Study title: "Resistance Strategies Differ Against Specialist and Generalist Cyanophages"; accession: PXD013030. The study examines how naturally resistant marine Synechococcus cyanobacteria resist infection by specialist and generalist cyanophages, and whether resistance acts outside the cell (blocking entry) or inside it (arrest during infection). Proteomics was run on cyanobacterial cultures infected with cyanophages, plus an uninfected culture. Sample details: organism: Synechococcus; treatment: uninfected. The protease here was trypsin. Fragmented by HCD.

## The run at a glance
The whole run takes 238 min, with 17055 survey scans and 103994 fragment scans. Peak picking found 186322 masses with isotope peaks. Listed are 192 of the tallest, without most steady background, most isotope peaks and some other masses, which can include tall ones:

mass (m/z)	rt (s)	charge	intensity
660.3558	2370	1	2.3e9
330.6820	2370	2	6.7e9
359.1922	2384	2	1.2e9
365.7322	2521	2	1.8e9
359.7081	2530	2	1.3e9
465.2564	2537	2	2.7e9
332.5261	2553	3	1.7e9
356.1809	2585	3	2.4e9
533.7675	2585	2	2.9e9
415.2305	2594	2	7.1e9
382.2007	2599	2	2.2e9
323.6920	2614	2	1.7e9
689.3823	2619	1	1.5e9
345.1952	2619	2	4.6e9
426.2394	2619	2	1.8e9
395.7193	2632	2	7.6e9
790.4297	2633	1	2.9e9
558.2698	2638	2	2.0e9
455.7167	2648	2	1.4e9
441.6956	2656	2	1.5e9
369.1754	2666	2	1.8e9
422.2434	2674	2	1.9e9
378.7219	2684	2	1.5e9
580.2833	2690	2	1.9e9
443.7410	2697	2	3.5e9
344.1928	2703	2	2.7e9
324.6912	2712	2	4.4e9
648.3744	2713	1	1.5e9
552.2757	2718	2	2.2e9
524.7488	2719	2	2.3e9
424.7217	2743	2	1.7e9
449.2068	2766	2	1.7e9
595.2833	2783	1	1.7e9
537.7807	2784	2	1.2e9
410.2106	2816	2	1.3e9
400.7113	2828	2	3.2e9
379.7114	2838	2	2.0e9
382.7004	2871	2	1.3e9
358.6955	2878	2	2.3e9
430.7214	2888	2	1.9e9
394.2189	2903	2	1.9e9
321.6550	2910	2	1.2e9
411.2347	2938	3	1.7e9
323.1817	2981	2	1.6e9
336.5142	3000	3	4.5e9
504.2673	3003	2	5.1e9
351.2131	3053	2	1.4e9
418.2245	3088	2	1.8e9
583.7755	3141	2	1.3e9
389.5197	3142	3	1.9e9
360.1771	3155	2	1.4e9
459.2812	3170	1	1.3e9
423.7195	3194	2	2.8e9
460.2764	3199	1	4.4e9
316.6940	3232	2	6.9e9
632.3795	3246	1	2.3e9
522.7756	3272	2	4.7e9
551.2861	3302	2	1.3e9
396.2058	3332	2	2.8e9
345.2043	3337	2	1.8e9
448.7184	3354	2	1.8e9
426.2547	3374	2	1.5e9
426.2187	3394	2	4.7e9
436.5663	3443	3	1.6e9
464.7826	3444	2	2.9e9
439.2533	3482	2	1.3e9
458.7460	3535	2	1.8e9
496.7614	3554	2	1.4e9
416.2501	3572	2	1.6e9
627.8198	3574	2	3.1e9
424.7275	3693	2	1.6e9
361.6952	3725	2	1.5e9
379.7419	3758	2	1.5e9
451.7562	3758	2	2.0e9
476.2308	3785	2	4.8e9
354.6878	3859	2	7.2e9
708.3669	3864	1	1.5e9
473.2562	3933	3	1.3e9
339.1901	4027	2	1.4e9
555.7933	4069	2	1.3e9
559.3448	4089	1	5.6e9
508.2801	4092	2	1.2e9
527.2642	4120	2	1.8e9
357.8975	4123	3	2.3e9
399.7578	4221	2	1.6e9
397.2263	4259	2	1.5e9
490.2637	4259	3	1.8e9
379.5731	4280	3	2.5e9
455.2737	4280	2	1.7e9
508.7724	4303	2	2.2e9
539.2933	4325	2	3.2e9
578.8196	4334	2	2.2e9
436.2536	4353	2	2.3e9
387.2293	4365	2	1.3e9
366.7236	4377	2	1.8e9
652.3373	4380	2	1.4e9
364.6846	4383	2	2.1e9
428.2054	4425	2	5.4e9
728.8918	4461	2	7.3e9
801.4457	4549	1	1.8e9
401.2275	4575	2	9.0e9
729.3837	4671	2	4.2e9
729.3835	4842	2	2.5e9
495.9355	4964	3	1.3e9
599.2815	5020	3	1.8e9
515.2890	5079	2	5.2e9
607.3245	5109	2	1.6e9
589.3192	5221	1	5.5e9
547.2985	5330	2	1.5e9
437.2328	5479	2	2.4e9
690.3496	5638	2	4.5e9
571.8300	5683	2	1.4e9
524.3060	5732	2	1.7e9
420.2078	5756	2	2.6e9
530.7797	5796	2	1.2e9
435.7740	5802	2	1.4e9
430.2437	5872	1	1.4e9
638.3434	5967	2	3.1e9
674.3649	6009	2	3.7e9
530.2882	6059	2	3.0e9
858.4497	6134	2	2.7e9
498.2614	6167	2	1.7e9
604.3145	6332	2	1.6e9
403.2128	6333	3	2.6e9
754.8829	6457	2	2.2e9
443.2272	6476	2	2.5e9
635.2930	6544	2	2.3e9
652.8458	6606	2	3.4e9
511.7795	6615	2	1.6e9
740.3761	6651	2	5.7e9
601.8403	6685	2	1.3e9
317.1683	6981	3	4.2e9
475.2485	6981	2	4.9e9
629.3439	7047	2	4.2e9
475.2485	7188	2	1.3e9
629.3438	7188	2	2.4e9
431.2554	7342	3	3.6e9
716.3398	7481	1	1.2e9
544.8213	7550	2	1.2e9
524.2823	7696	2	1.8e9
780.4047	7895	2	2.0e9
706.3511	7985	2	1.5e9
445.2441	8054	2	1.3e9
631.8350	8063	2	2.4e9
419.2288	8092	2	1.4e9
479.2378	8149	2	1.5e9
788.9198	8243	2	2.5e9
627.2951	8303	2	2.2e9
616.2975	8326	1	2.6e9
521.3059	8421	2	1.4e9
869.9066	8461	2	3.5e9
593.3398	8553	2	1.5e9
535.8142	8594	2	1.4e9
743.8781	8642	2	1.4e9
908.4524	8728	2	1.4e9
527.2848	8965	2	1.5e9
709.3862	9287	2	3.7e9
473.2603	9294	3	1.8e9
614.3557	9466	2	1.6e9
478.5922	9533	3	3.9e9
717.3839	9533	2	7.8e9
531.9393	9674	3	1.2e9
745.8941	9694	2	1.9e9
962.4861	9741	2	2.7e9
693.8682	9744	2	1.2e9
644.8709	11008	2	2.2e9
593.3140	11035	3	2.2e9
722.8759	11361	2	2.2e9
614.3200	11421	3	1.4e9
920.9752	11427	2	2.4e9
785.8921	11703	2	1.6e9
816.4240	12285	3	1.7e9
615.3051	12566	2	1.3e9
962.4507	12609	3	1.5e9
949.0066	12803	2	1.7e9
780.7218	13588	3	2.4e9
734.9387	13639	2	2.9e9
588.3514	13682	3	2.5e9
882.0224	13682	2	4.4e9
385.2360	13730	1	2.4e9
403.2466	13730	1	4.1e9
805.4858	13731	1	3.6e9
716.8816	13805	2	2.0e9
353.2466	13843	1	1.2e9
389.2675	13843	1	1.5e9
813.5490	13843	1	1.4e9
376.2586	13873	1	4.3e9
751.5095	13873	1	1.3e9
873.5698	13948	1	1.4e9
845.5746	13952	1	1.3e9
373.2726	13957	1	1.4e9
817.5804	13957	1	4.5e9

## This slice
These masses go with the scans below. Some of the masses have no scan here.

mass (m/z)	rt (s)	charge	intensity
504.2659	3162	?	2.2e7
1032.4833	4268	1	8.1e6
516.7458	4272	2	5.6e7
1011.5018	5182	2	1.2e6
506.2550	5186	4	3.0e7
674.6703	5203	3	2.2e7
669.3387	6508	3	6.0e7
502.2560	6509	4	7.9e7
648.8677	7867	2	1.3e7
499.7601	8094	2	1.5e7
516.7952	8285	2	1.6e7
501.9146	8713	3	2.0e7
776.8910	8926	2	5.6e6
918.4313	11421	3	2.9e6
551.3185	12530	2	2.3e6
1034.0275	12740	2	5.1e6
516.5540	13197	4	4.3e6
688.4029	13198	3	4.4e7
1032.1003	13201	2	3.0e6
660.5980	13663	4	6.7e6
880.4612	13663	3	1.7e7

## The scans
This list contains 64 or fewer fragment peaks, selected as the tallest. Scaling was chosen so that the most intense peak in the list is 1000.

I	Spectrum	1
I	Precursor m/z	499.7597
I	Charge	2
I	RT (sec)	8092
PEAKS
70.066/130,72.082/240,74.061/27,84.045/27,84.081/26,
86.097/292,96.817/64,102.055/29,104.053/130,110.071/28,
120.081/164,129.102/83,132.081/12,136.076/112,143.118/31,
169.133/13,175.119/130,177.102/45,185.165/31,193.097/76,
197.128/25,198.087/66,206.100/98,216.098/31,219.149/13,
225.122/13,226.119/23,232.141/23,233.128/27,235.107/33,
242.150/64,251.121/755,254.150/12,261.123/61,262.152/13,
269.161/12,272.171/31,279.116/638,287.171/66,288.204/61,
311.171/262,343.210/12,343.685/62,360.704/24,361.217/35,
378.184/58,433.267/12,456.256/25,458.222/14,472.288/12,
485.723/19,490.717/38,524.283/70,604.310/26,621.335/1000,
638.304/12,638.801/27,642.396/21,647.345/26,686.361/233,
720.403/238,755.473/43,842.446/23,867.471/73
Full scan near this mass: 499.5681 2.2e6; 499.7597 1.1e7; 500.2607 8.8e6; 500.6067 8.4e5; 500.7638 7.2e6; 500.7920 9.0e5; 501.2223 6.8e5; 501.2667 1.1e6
Fragment assignments: imm(P) at 70.066, imm(V) at 72.082, imm(M) at 104.053, imm(F) at 120.081, imm(Y) at 136.076, internal VP-CO at 169.133, y1 at 175.119, internal VP at 197.128, internal PY-CO at 233.128, a2 at 251.121, internal PY at 261.123, y2 at 262.152, b2 at 279.116, y5^2+ at 311.171, y3-H2O at 343.210, y6^2+ at 360.704, y3 at 361.217, b3 at 378.184, y4 at 524.283, y5-NH3 at 604.310, y5 at 621.335, b5 at 638.304, y6 at 720.403, y7 at 867.471
Peptide: MFVPYVSR, probability 0.99

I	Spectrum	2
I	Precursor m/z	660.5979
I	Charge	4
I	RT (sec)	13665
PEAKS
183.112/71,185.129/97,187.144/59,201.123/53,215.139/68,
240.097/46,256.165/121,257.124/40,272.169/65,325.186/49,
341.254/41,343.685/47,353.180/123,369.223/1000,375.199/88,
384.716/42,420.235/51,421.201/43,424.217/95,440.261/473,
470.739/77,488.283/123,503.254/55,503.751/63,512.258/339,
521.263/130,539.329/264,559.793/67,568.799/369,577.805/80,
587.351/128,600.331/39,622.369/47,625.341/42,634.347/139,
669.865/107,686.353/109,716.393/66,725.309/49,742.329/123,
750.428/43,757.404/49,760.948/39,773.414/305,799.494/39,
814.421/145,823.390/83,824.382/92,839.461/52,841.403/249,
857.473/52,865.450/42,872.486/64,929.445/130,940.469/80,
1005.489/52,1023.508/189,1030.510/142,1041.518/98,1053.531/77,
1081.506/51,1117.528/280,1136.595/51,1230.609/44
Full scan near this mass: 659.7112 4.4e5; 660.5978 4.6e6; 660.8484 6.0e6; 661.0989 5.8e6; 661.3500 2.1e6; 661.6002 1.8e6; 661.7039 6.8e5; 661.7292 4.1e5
Fragment assignments: internal VT-H2O at 183.112, internal LA at 185.129, internal TI-CO at 187.144, internal VT at 201.123, internal TI at 215.139, b2-NH3 at 240.097, internal GVV at 256.165, b2 at 257.124, y2 at 272.169, y6^2+ at 343.685, b3-NH3 at 353.180, y3 at 369.223, b4-NH3 at 424.217, y4 at 440.261, y5 at 539.329, y6-CH4SO at 622.369, b7-NH3 at 725.309, b7 at 742.329, y8-CH4SO at 750.428, y7 at 757.404, y8 at 814.421, b8-H2O at 823.390, b8-NH3 at 824.382, b8 at 841.403, y9-CH4SO at 865.450, y9 at 929.445, b9 at 940.469, b10-H2O at 1023.508, b10 at 1041.518, y11-CH4SO at 1053.531, y11 at 1117.528, b11-H2O at 1136.595, y12 at 1230.609
Peptide: QQLAEDGVVTILAAISTDGAM(+15.99)VAPPR, probability 0.99

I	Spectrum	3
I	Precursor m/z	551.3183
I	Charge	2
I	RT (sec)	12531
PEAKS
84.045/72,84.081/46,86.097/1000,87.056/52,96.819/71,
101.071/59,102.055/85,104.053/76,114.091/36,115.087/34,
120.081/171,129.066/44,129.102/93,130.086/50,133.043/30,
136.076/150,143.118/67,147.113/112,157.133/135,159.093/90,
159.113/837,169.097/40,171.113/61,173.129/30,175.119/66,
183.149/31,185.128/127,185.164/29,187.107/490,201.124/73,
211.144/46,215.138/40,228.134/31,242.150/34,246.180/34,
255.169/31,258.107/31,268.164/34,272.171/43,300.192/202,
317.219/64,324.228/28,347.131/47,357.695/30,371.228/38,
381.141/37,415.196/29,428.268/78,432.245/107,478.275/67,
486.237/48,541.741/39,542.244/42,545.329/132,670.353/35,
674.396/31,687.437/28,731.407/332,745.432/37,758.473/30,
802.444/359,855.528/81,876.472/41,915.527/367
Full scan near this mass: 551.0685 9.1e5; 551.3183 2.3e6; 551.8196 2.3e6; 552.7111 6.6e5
Fragment assignments: imm(K-NH3) at 84.081, imm(L/I) at 86.097, y1-H2O at 129.102, y1-NH3 at 130.086, internal AV-CO at 143.118, y1 at 147.113, internal LA-CO at 157.133, imm(W) at 159.093, a2 at 159.113, b2-H2O at 169.097, internal AV at 171.113, internal LA at 185.128, b2 at 187.107, y2 at 246.180, b3 at 300.192, y3 at 317.219, y6-NH3^2+ at 357.695, b4 at 371.228, internal WLD at 415.196, y4 at 432.245, internal AWLD at 486.237, y5 at 545.329, y6 at 731.407, y7 at 802.444, y8 at 915.527
Peptide: SVLAWLDAVK, probability 0.99

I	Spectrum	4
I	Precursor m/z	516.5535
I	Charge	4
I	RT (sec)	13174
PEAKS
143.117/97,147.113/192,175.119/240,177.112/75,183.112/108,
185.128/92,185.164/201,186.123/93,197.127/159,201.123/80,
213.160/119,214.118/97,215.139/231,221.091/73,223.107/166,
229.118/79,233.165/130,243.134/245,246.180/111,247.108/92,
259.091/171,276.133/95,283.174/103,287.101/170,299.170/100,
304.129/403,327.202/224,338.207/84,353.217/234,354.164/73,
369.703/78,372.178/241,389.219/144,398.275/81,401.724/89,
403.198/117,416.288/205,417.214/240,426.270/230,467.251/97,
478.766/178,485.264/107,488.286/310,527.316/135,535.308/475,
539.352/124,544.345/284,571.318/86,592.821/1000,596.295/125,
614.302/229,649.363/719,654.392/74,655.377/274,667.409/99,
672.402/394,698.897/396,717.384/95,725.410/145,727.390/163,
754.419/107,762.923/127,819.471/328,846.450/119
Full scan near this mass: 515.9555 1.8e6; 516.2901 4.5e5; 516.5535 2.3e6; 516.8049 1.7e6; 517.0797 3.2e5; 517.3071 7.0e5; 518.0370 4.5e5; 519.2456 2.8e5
Fragment assignments: y1 at 175.119, a2 at 185.164, b2 at 213.160, b3 at 327.202, a4 at 398.275, b4 at 426.270, y8^2+ at 478.766, y17^4+ at 488.286, y9^2+ at 535.308, b5 at 539.352, y5 at 571.318, y10^2+ at 592.821, y11^2+ at 649.363, b6 at 667.409, y12^2+ at 698.897, y13-NH3^2+ at 754.419, y13^2+ at 762.923, y14^2+ at 819.471
Peptide: LVNVLQVLDLTQRPAVER, probability 0.99

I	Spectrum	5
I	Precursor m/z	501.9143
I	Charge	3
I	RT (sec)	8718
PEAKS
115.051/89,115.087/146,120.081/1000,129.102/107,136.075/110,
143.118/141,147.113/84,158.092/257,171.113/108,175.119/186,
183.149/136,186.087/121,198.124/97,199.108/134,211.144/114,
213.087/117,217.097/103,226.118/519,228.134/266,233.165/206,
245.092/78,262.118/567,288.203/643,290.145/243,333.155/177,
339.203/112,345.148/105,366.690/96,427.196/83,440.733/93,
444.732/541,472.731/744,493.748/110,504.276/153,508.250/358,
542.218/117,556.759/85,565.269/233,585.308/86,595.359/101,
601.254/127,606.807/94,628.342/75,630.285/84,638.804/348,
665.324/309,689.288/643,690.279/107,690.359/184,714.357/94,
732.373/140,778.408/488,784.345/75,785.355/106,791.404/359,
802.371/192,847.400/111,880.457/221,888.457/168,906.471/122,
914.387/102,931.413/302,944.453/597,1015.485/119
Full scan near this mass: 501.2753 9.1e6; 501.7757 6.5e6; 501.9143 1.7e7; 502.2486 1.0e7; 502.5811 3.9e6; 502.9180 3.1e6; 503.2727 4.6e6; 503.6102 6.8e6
Fragment assignments: b2 at 115.051, imm(F) at 120.081, y1-H2O at 129.102, imm(Y) at 136.075, y1 at 147.113, b3 at 228.134, internal FNA at 333.155, y5^2+ at 366.690, y7-CH4SO^2+ at 440.733, y7^2+ at 472.731, y8^2+ at 508.250, y9-NH3^2+ at 556.759, y9^2+ at 565.269, y4 at 585.308, y10-CH4SO^2+ at 606.807, y10-NH3^2+ at 630.285, y10^2+ at 638.804, y5 at 732.373, y6 at 847.400, y7-CH4SO at 880.457, y7 at 944.453, y8 at 1015.485
Peptide: GGLFNAPDFYM(+15.99)KK, probability 0.99
Looks chimeric with: LPTWTDIR (2+, m/z 501.27): y1 at 175.119, b2 at 211.144, y2 at 288.203, y4 at 504.276, y5 at 690.359, y6 at 791.404, y7 at 888.457

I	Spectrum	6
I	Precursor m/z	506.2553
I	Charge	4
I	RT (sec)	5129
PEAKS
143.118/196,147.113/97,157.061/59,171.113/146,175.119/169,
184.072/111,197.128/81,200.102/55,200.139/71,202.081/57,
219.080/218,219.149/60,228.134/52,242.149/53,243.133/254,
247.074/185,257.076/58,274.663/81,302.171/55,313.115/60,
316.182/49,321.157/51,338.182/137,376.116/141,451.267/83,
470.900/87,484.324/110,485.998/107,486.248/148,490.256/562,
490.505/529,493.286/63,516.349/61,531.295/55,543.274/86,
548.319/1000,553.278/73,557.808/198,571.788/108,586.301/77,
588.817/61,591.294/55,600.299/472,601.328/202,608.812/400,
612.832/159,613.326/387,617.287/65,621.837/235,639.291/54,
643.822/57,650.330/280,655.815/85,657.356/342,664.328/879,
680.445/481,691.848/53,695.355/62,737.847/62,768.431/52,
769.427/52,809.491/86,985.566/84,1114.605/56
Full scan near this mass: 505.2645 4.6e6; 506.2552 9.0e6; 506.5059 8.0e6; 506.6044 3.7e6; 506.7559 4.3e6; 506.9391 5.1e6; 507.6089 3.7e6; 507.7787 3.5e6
Fragment assignments: y1 at 175.119, y4^2+ at 274.663, y2-NH3 at 321.157, y2 at 338.182, y3 at 451.267, precursor-CH4SO^4+ at 490.256, precursor-CH4SO^4+ isotope at 490.505, y4-NH3 at 531.295, b10^2+ at 543.274, y4 at 548.319, b11^2+ at 571.788, b12-H2O^2+ at 591.294, b12^2+ at 600.299, b13-NH3^2+ at 655.815, b13^2+ at 664.328, y5 at 695.355, b14^2+ at 737.847
Peptide: SGRPTRPGFEGGQM(+15.99)PLYR, probability 0.90

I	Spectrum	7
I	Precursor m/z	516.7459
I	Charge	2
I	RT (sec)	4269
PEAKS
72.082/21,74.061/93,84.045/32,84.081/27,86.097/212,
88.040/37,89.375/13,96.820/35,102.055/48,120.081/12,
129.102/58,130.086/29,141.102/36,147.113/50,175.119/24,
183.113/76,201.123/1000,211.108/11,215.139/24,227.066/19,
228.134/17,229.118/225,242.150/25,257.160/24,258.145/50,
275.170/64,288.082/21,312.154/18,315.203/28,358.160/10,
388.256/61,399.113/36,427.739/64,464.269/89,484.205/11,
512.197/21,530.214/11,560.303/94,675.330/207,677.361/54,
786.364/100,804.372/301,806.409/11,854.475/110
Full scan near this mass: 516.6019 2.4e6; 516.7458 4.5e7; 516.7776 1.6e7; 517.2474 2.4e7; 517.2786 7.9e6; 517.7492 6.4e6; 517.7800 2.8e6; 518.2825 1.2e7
Fragment assignments: imm(E-H2O) at 84.045, imm(K-NH3) at 84.081, imm(L/I) at 86.097, a1 at 88.040, imm(E) at 102.055, y1-H2O at 129.102, y1-NH3 at 130.086, y1 at 147.113, a2 at 201.123, b2-H2O at 211.108, b2 at 229.118, internal LQ at 242.150, y2-H2O at 257.160, y2-NH3 at 258.145, y2 at 275.170, internal DGD at 288.082, b3 at 358.160, y3 at 388.256, b5-H2O at 512.197, b5 at 530.214, y5 at 560.303, y6 at 675.330, y7-H2O at 786.364, y7 at 804.372
Peptide: DLEDGDLQK, probability 0.99

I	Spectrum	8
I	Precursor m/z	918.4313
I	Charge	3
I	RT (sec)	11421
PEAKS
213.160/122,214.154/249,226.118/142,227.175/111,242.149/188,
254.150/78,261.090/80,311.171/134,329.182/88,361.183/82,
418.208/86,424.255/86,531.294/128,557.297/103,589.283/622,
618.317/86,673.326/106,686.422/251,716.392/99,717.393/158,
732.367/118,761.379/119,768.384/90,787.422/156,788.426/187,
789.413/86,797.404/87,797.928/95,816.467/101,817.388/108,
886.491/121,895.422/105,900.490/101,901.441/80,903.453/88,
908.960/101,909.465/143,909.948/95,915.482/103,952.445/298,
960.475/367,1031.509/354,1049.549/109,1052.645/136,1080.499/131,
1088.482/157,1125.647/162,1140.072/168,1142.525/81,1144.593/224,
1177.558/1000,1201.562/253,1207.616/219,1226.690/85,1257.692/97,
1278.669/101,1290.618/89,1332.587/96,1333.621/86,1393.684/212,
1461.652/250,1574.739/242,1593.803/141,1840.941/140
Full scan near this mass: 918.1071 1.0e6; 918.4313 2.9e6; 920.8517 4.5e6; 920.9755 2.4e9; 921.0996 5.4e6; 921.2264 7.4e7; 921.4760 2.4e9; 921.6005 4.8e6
Fragment assignments: y3 at 361.183, y11^2+ at 589.283, y6 at 618.317, y7 at 732.367, y8 at 895.422, y9 at 952.445, y10 at 1080.499, b10 at 1088.482, y11 at 1177.558, b11 at 1201.562, y12 at 1290.618, b12 at 1332.587, b13 at 1461.652, b14 at 1574.739
Peptide: ATTIAC(+57.02)AHDFIMELPQGYNASVGER selected as M+2, probability 0.90

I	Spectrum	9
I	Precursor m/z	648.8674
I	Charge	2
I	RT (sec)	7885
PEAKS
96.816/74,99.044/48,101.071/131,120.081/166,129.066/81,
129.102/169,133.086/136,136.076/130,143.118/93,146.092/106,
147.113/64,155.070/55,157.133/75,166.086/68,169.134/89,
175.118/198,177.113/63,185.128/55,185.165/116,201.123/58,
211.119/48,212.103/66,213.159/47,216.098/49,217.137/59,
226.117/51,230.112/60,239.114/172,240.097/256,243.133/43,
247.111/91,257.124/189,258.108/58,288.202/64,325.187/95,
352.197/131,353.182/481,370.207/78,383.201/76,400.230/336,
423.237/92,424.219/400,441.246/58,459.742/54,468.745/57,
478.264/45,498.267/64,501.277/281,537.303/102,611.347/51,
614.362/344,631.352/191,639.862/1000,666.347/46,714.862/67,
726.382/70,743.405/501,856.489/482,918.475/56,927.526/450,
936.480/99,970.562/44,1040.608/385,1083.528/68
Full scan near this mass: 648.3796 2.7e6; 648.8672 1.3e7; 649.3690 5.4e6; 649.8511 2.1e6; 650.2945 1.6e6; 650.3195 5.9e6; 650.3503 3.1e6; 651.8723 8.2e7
Fragment assignments: a1 at 101.071, internal LA-CO at 157.133, y1 at 175.118, internal LA at 185.128, internal PQ at 226.117, b2-H2O at 239.114, b2-NH3 at 240.097, internal LE at 243.133, b2 at 257.124, b3-H2O at 352.197, b3-NH3 at 353.182, b3 at 370.207, y3-NH3 at 383.201, y3 at 400.230, b4-H2O at 423.237, b4-NH3 at 424.219, b4 at 441.246, y4 at 501.277, b5-NH3 at 537.303, y5 at 614.362, precursor-H2O^2+ at 639.862, b6-NH3 at 666.347, y6-NH3 at 726.382, y6 at 743.405, y7 at 856.489, y8 at 927.526, y9 at 1040.608
Peptide: QQLALELTPQR, probability 0.99

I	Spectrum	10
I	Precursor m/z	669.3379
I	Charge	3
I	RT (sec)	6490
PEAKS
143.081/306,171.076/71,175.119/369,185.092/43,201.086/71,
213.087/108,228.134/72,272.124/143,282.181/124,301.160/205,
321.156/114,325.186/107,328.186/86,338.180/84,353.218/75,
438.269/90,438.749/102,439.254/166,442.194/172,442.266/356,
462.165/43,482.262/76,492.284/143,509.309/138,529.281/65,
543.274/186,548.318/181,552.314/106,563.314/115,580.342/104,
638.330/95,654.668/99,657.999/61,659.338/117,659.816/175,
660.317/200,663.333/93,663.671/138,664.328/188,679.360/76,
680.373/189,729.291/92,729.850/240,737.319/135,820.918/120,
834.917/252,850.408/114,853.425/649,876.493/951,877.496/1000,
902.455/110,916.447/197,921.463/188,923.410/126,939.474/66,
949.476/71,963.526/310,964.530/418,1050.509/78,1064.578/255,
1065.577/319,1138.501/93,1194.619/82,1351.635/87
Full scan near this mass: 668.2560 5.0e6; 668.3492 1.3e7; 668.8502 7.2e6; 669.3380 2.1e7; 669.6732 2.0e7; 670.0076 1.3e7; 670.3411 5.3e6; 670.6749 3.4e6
Against scan 6, the neutral mass is about 16.00 Da lighter. The peaks in common include that scan's b10^2+, b13^2+, y1, y2 and y4. Shifted by that mass, divided by the ion's charge: that scan's b14^2+ to 729.850, y5 to 679.360.
Fragment assignments: y1 at 175.119, b3 at 301.160, y2-NH3 at 321.156, b6^2+ at 328.186, y2 at 338.180, b10^2+ at 543.274, y4 at 548.318, b6-NH3 at 638.330, precursor-H2O^3+ at 663.333, precursor-NH3^3+ at 663.671, b13^2+ at 664.328, y5 at 679.360, b14^2+ at 729.850, b16^2+ at 834.917, y15^2+ at 853.425, b17^2+ at 916.447, y8 at 921.463, b9-NH3 at 939.474, y9 at 1050.509, y12 at 1351.635
Peptide: SGRPTRPGFEGGQMPLYR, probability 0.90

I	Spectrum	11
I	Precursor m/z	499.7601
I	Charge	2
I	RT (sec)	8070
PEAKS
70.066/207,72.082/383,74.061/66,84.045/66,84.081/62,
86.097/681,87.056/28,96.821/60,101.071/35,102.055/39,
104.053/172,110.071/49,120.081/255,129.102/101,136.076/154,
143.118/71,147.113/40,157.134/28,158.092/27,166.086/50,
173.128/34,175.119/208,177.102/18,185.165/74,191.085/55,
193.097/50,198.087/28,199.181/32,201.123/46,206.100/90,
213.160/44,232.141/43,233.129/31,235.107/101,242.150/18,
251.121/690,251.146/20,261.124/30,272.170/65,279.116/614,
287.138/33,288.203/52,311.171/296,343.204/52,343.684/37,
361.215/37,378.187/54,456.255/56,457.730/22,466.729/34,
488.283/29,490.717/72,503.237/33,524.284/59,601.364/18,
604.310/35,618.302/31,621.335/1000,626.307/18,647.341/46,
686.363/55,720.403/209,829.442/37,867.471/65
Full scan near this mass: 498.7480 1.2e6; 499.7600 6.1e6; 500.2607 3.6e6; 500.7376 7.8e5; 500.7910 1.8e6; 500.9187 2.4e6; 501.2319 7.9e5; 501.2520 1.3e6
The same precursor as scan 1 and at about the same time. Shared peaks include scan 1's b3, y1, y3, y4, y5, y5^2+, y6 and y7.
Fragment assignments: imm(P) at 70.066, imm(V) at 72.082, imm(M) at 104.053, imm(F) at 120.081, imm(Y) at 136.076, y1-NH3 at 158.092, y1 at 175.119, internal PY-CO at 233.129, a2 at 251.121, internal PY at 261.124, b2 at 279.116, y5^2+ at 311.171, y3 at 361.215, b3 at 378.187, y4 at 524.284, y5-NH3 at 604.310, y5 at 621.335, y6 at 720.403, y7 at 867.471
Peptide: MFVPYVSR, probability 0.99

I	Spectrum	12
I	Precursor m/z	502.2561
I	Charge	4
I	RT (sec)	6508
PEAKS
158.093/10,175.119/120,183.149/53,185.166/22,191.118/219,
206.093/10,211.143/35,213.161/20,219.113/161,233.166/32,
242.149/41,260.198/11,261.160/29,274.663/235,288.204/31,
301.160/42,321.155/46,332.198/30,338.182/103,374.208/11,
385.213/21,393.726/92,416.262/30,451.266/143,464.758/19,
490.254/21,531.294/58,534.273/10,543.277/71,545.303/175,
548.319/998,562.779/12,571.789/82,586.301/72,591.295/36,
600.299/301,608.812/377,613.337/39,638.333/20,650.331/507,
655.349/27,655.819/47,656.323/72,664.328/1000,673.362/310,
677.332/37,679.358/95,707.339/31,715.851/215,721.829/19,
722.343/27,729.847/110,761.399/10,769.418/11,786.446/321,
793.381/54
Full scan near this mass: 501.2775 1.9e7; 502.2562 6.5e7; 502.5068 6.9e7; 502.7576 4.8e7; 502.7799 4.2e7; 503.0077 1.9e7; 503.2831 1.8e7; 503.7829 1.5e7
Same neutral mass as scan 10, in a different charge state and at about the same time. Shared peaks include scan 10's b3, b10^2+, b13^2+, b14^2+, y1, y2, y4 and y5.
Fragment assignments: y1-NH3 at 158.093, y1 at 175.119, internal PL-CO at 183.149, internal PL at 211.143, y4^2+ at 274.663, b3 at 301.160, y2-NH3 at 321.155, y2 at 338.182, internal PLY at 374.208, y3 at 451.266, y4-NH3 at 531.294, b10-H2O^2+ at 534.273, b10^2+ at 543.277, y4 at 548.319, b11-H2O^2+ at 562.779, b11^2+ at 571.789, b12-H2O^2+ at 591.295, b12^2+ at 600.299, b6-NH3 at 638.333, b13-NH3^2+ at 655.819, b13-NH3^2+ isotope at 656.323, b13^2+ at 664.328, y5 at 679.358, b14^2+ at 729.847
Peptide: SGRPTRPGFEGGQMPLYR, probability 0.99

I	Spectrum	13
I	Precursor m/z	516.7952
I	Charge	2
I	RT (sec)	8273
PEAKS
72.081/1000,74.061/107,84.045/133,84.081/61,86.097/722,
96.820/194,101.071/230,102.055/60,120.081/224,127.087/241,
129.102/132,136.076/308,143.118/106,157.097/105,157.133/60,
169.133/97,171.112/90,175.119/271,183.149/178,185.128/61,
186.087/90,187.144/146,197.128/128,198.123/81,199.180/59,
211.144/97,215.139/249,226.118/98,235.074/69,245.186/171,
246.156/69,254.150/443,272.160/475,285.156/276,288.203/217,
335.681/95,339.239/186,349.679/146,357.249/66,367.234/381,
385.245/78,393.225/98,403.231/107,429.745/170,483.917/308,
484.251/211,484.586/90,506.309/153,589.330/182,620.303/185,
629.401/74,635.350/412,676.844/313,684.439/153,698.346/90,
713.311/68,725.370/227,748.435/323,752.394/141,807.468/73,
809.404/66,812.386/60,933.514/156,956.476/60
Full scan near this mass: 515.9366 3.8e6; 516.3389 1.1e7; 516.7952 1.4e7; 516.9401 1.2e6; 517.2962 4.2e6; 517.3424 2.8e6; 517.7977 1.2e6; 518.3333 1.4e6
Fragment assignments: imm(V) at 72.081, imm(E-H2O) at 84.045, imm(L/I) at 86.097, imm(Q) at 101.071, imm(E) at 102.055, imm(F) at 120.081, a2 at 129.102, b2 at 157.097, y1 at 175.119, y2 at 246.156, b3 at 285.156, y3 at 393.225, y7-H2O^2+ at 429.745, y4 at 506.309, y5 at 635.350, y6 at 748.435, y8 at 933.514
Peptide: VGQIELFAR, probability 0.99

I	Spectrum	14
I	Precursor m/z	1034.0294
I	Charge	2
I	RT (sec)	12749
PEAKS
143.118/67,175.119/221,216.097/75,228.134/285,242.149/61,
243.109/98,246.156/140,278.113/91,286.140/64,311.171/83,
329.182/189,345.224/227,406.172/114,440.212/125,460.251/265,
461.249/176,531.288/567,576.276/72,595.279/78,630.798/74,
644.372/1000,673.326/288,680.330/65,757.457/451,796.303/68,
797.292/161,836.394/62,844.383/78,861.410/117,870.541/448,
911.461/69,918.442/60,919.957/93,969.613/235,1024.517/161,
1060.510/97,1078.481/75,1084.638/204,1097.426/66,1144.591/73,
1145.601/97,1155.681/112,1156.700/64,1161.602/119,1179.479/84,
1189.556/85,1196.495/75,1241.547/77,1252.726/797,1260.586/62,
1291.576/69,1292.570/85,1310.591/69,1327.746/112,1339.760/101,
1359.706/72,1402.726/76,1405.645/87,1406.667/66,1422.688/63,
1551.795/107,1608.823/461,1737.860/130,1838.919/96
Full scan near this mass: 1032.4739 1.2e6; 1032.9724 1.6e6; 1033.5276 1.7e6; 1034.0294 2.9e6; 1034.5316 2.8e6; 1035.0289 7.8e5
Fragment assignments: y1 at 175.119, b2 at 278.113, y8 at 918.442, precursor-H2O^2+ at 1024.517, y10 at 1060.510, b12-NH3 at 1260.586, y13 at 1402.726
Peptide: NYISSVQITAAETVGVEER selected as M+1, probability 0.30 or other, probability 0.70

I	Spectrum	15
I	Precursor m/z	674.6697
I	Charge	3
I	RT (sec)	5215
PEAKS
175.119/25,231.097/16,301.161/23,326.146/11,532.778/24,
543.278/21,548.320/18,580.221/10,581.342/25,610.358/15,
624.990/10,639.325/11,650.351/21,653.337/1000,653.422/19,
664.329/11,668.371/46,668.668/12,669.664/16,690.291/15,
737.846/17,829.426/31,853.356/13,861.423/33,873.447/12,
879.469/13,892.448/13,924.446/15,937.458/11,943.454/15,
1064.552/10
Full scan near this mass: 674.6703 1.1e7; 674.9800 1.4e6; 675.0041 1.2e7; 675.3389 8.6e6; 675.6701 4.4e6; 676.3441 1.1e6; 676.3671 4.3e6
Same neutral mass as scan 6, in a different charge state. The peaks in common include that scan's b10^2+, b13^2+, b14^2+, y1 and y4.
Fragment assignments: y1 at 175.119, b3 at 301.161, b10^2+ at 543.278, y4 at 548.320, precursor-CH4SO^3+ at 653.337, b13^2+ at 664.329, precursor-H2O^3+ at 668.668, b14^2+ at 737.846, y15-CH4SO^2+ at 829.426, y15^2+ at 861.423, b17^2+ at 924.446, y8 at 937.458
Peptide: SGRPTRPGFEGGQM(+15.99)PLYR, probability 0.90

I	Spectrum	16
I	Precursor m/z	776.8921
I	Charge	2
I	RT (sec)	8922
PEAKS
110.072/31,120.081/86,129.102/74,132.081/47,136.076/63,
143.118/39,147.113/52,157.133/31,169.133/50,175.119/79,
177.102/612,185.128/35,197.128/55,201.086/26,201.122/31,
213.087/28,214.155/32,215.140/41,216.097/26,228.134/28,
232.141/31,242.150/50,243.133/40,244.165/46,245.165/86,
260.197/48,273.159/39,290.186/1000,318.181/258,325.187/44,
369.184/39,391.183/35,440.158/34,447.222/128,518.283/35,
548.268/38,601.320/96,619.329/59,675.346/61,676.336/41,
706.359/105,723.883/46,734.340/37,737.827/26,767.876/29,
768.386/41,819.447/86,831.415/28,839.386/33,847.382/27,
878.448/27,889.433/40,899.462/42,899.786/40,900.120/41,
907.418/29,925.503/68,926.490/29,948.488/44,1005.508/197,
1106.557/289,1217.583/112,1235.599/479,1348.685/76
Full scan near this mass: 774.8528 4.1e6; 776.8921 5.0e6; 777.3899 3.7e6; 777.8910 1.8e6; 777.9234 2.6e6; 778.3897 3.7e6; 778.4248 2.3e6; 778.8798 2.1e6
Fragment assignments: imm(F) at 120.081, y1-H2O at 129.102, y1 at 147.113, a1 at 177.102, internal LS at 201.122, internal LE-CO at 215.140, internal LE at 243.133, y2 at 260.197, a2 at 290.186, b2 at 318.181, b3 at 447.222, y4 at 518.283, b4 at 548.268, y5-H2O at 601.320, y5 at 619.329, y6 at 706.359, b6 at 734.340, y7 at 819.447, y8 at 948.488, y9 at 1005.508, y10 at 1106.557, y11-H2O at 1217.583, y11 at 1235.599, y12 at 1348.685
Peptide: (+57.02)-FLETGELSTEELK, probability 0.85 or other, probability 0.15

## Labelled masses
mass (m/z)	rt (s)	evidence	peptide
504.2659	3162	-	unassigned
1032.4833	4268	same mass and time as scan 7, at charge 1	DLEDGDLQK
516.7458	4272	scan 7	DLEDGDLQK
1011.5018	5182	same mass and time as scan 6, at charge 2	SGRPTRPGFEGGQM(+15.99)PLYR
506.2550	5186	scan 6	SGRPTRPGFEGGQM(+15.99)PLYR
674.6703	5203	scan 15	SGRPTRPGFEGGQM(+15.99)PLYR
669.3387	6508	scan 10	SGRPTRPGFEGGQMPLYR
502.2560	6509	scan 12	SGRPTRPGFEGGQMPLYR
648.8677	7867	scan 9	QQLALELTPQR
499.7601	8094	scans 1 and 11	MFVPYVSR
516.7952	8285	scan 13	VGQIELFAR
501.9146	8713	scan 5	GGLFNAPDFYM(+15.99)KK
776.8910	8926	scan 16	(+57.02)-FLETGELSTEELK
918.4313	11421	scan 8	ATTIAC(+57.02)AHDFIMELPQGYNASVGER selected as M+2
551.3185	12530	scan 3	SVLAWLDAVK
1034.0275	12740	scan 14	NYISSVQITAAETVGVEER selected as M+1 (only a guess)
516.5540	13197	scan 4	LVNVLQVLDLTQRPAVER
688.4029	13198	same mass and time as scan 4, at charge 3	LVNVLQVLDLTQRPAVER
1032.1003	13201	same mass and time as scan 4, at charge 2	LVNVLQVLDLTQRPAVER
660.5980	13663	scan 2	QQLAEDGVVTILAAISTDGAM(+15.99)VAPPR
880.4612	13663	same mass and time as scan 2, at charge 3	QQLAEDGVVTILAAISTDGAM(+15.99)VAPPR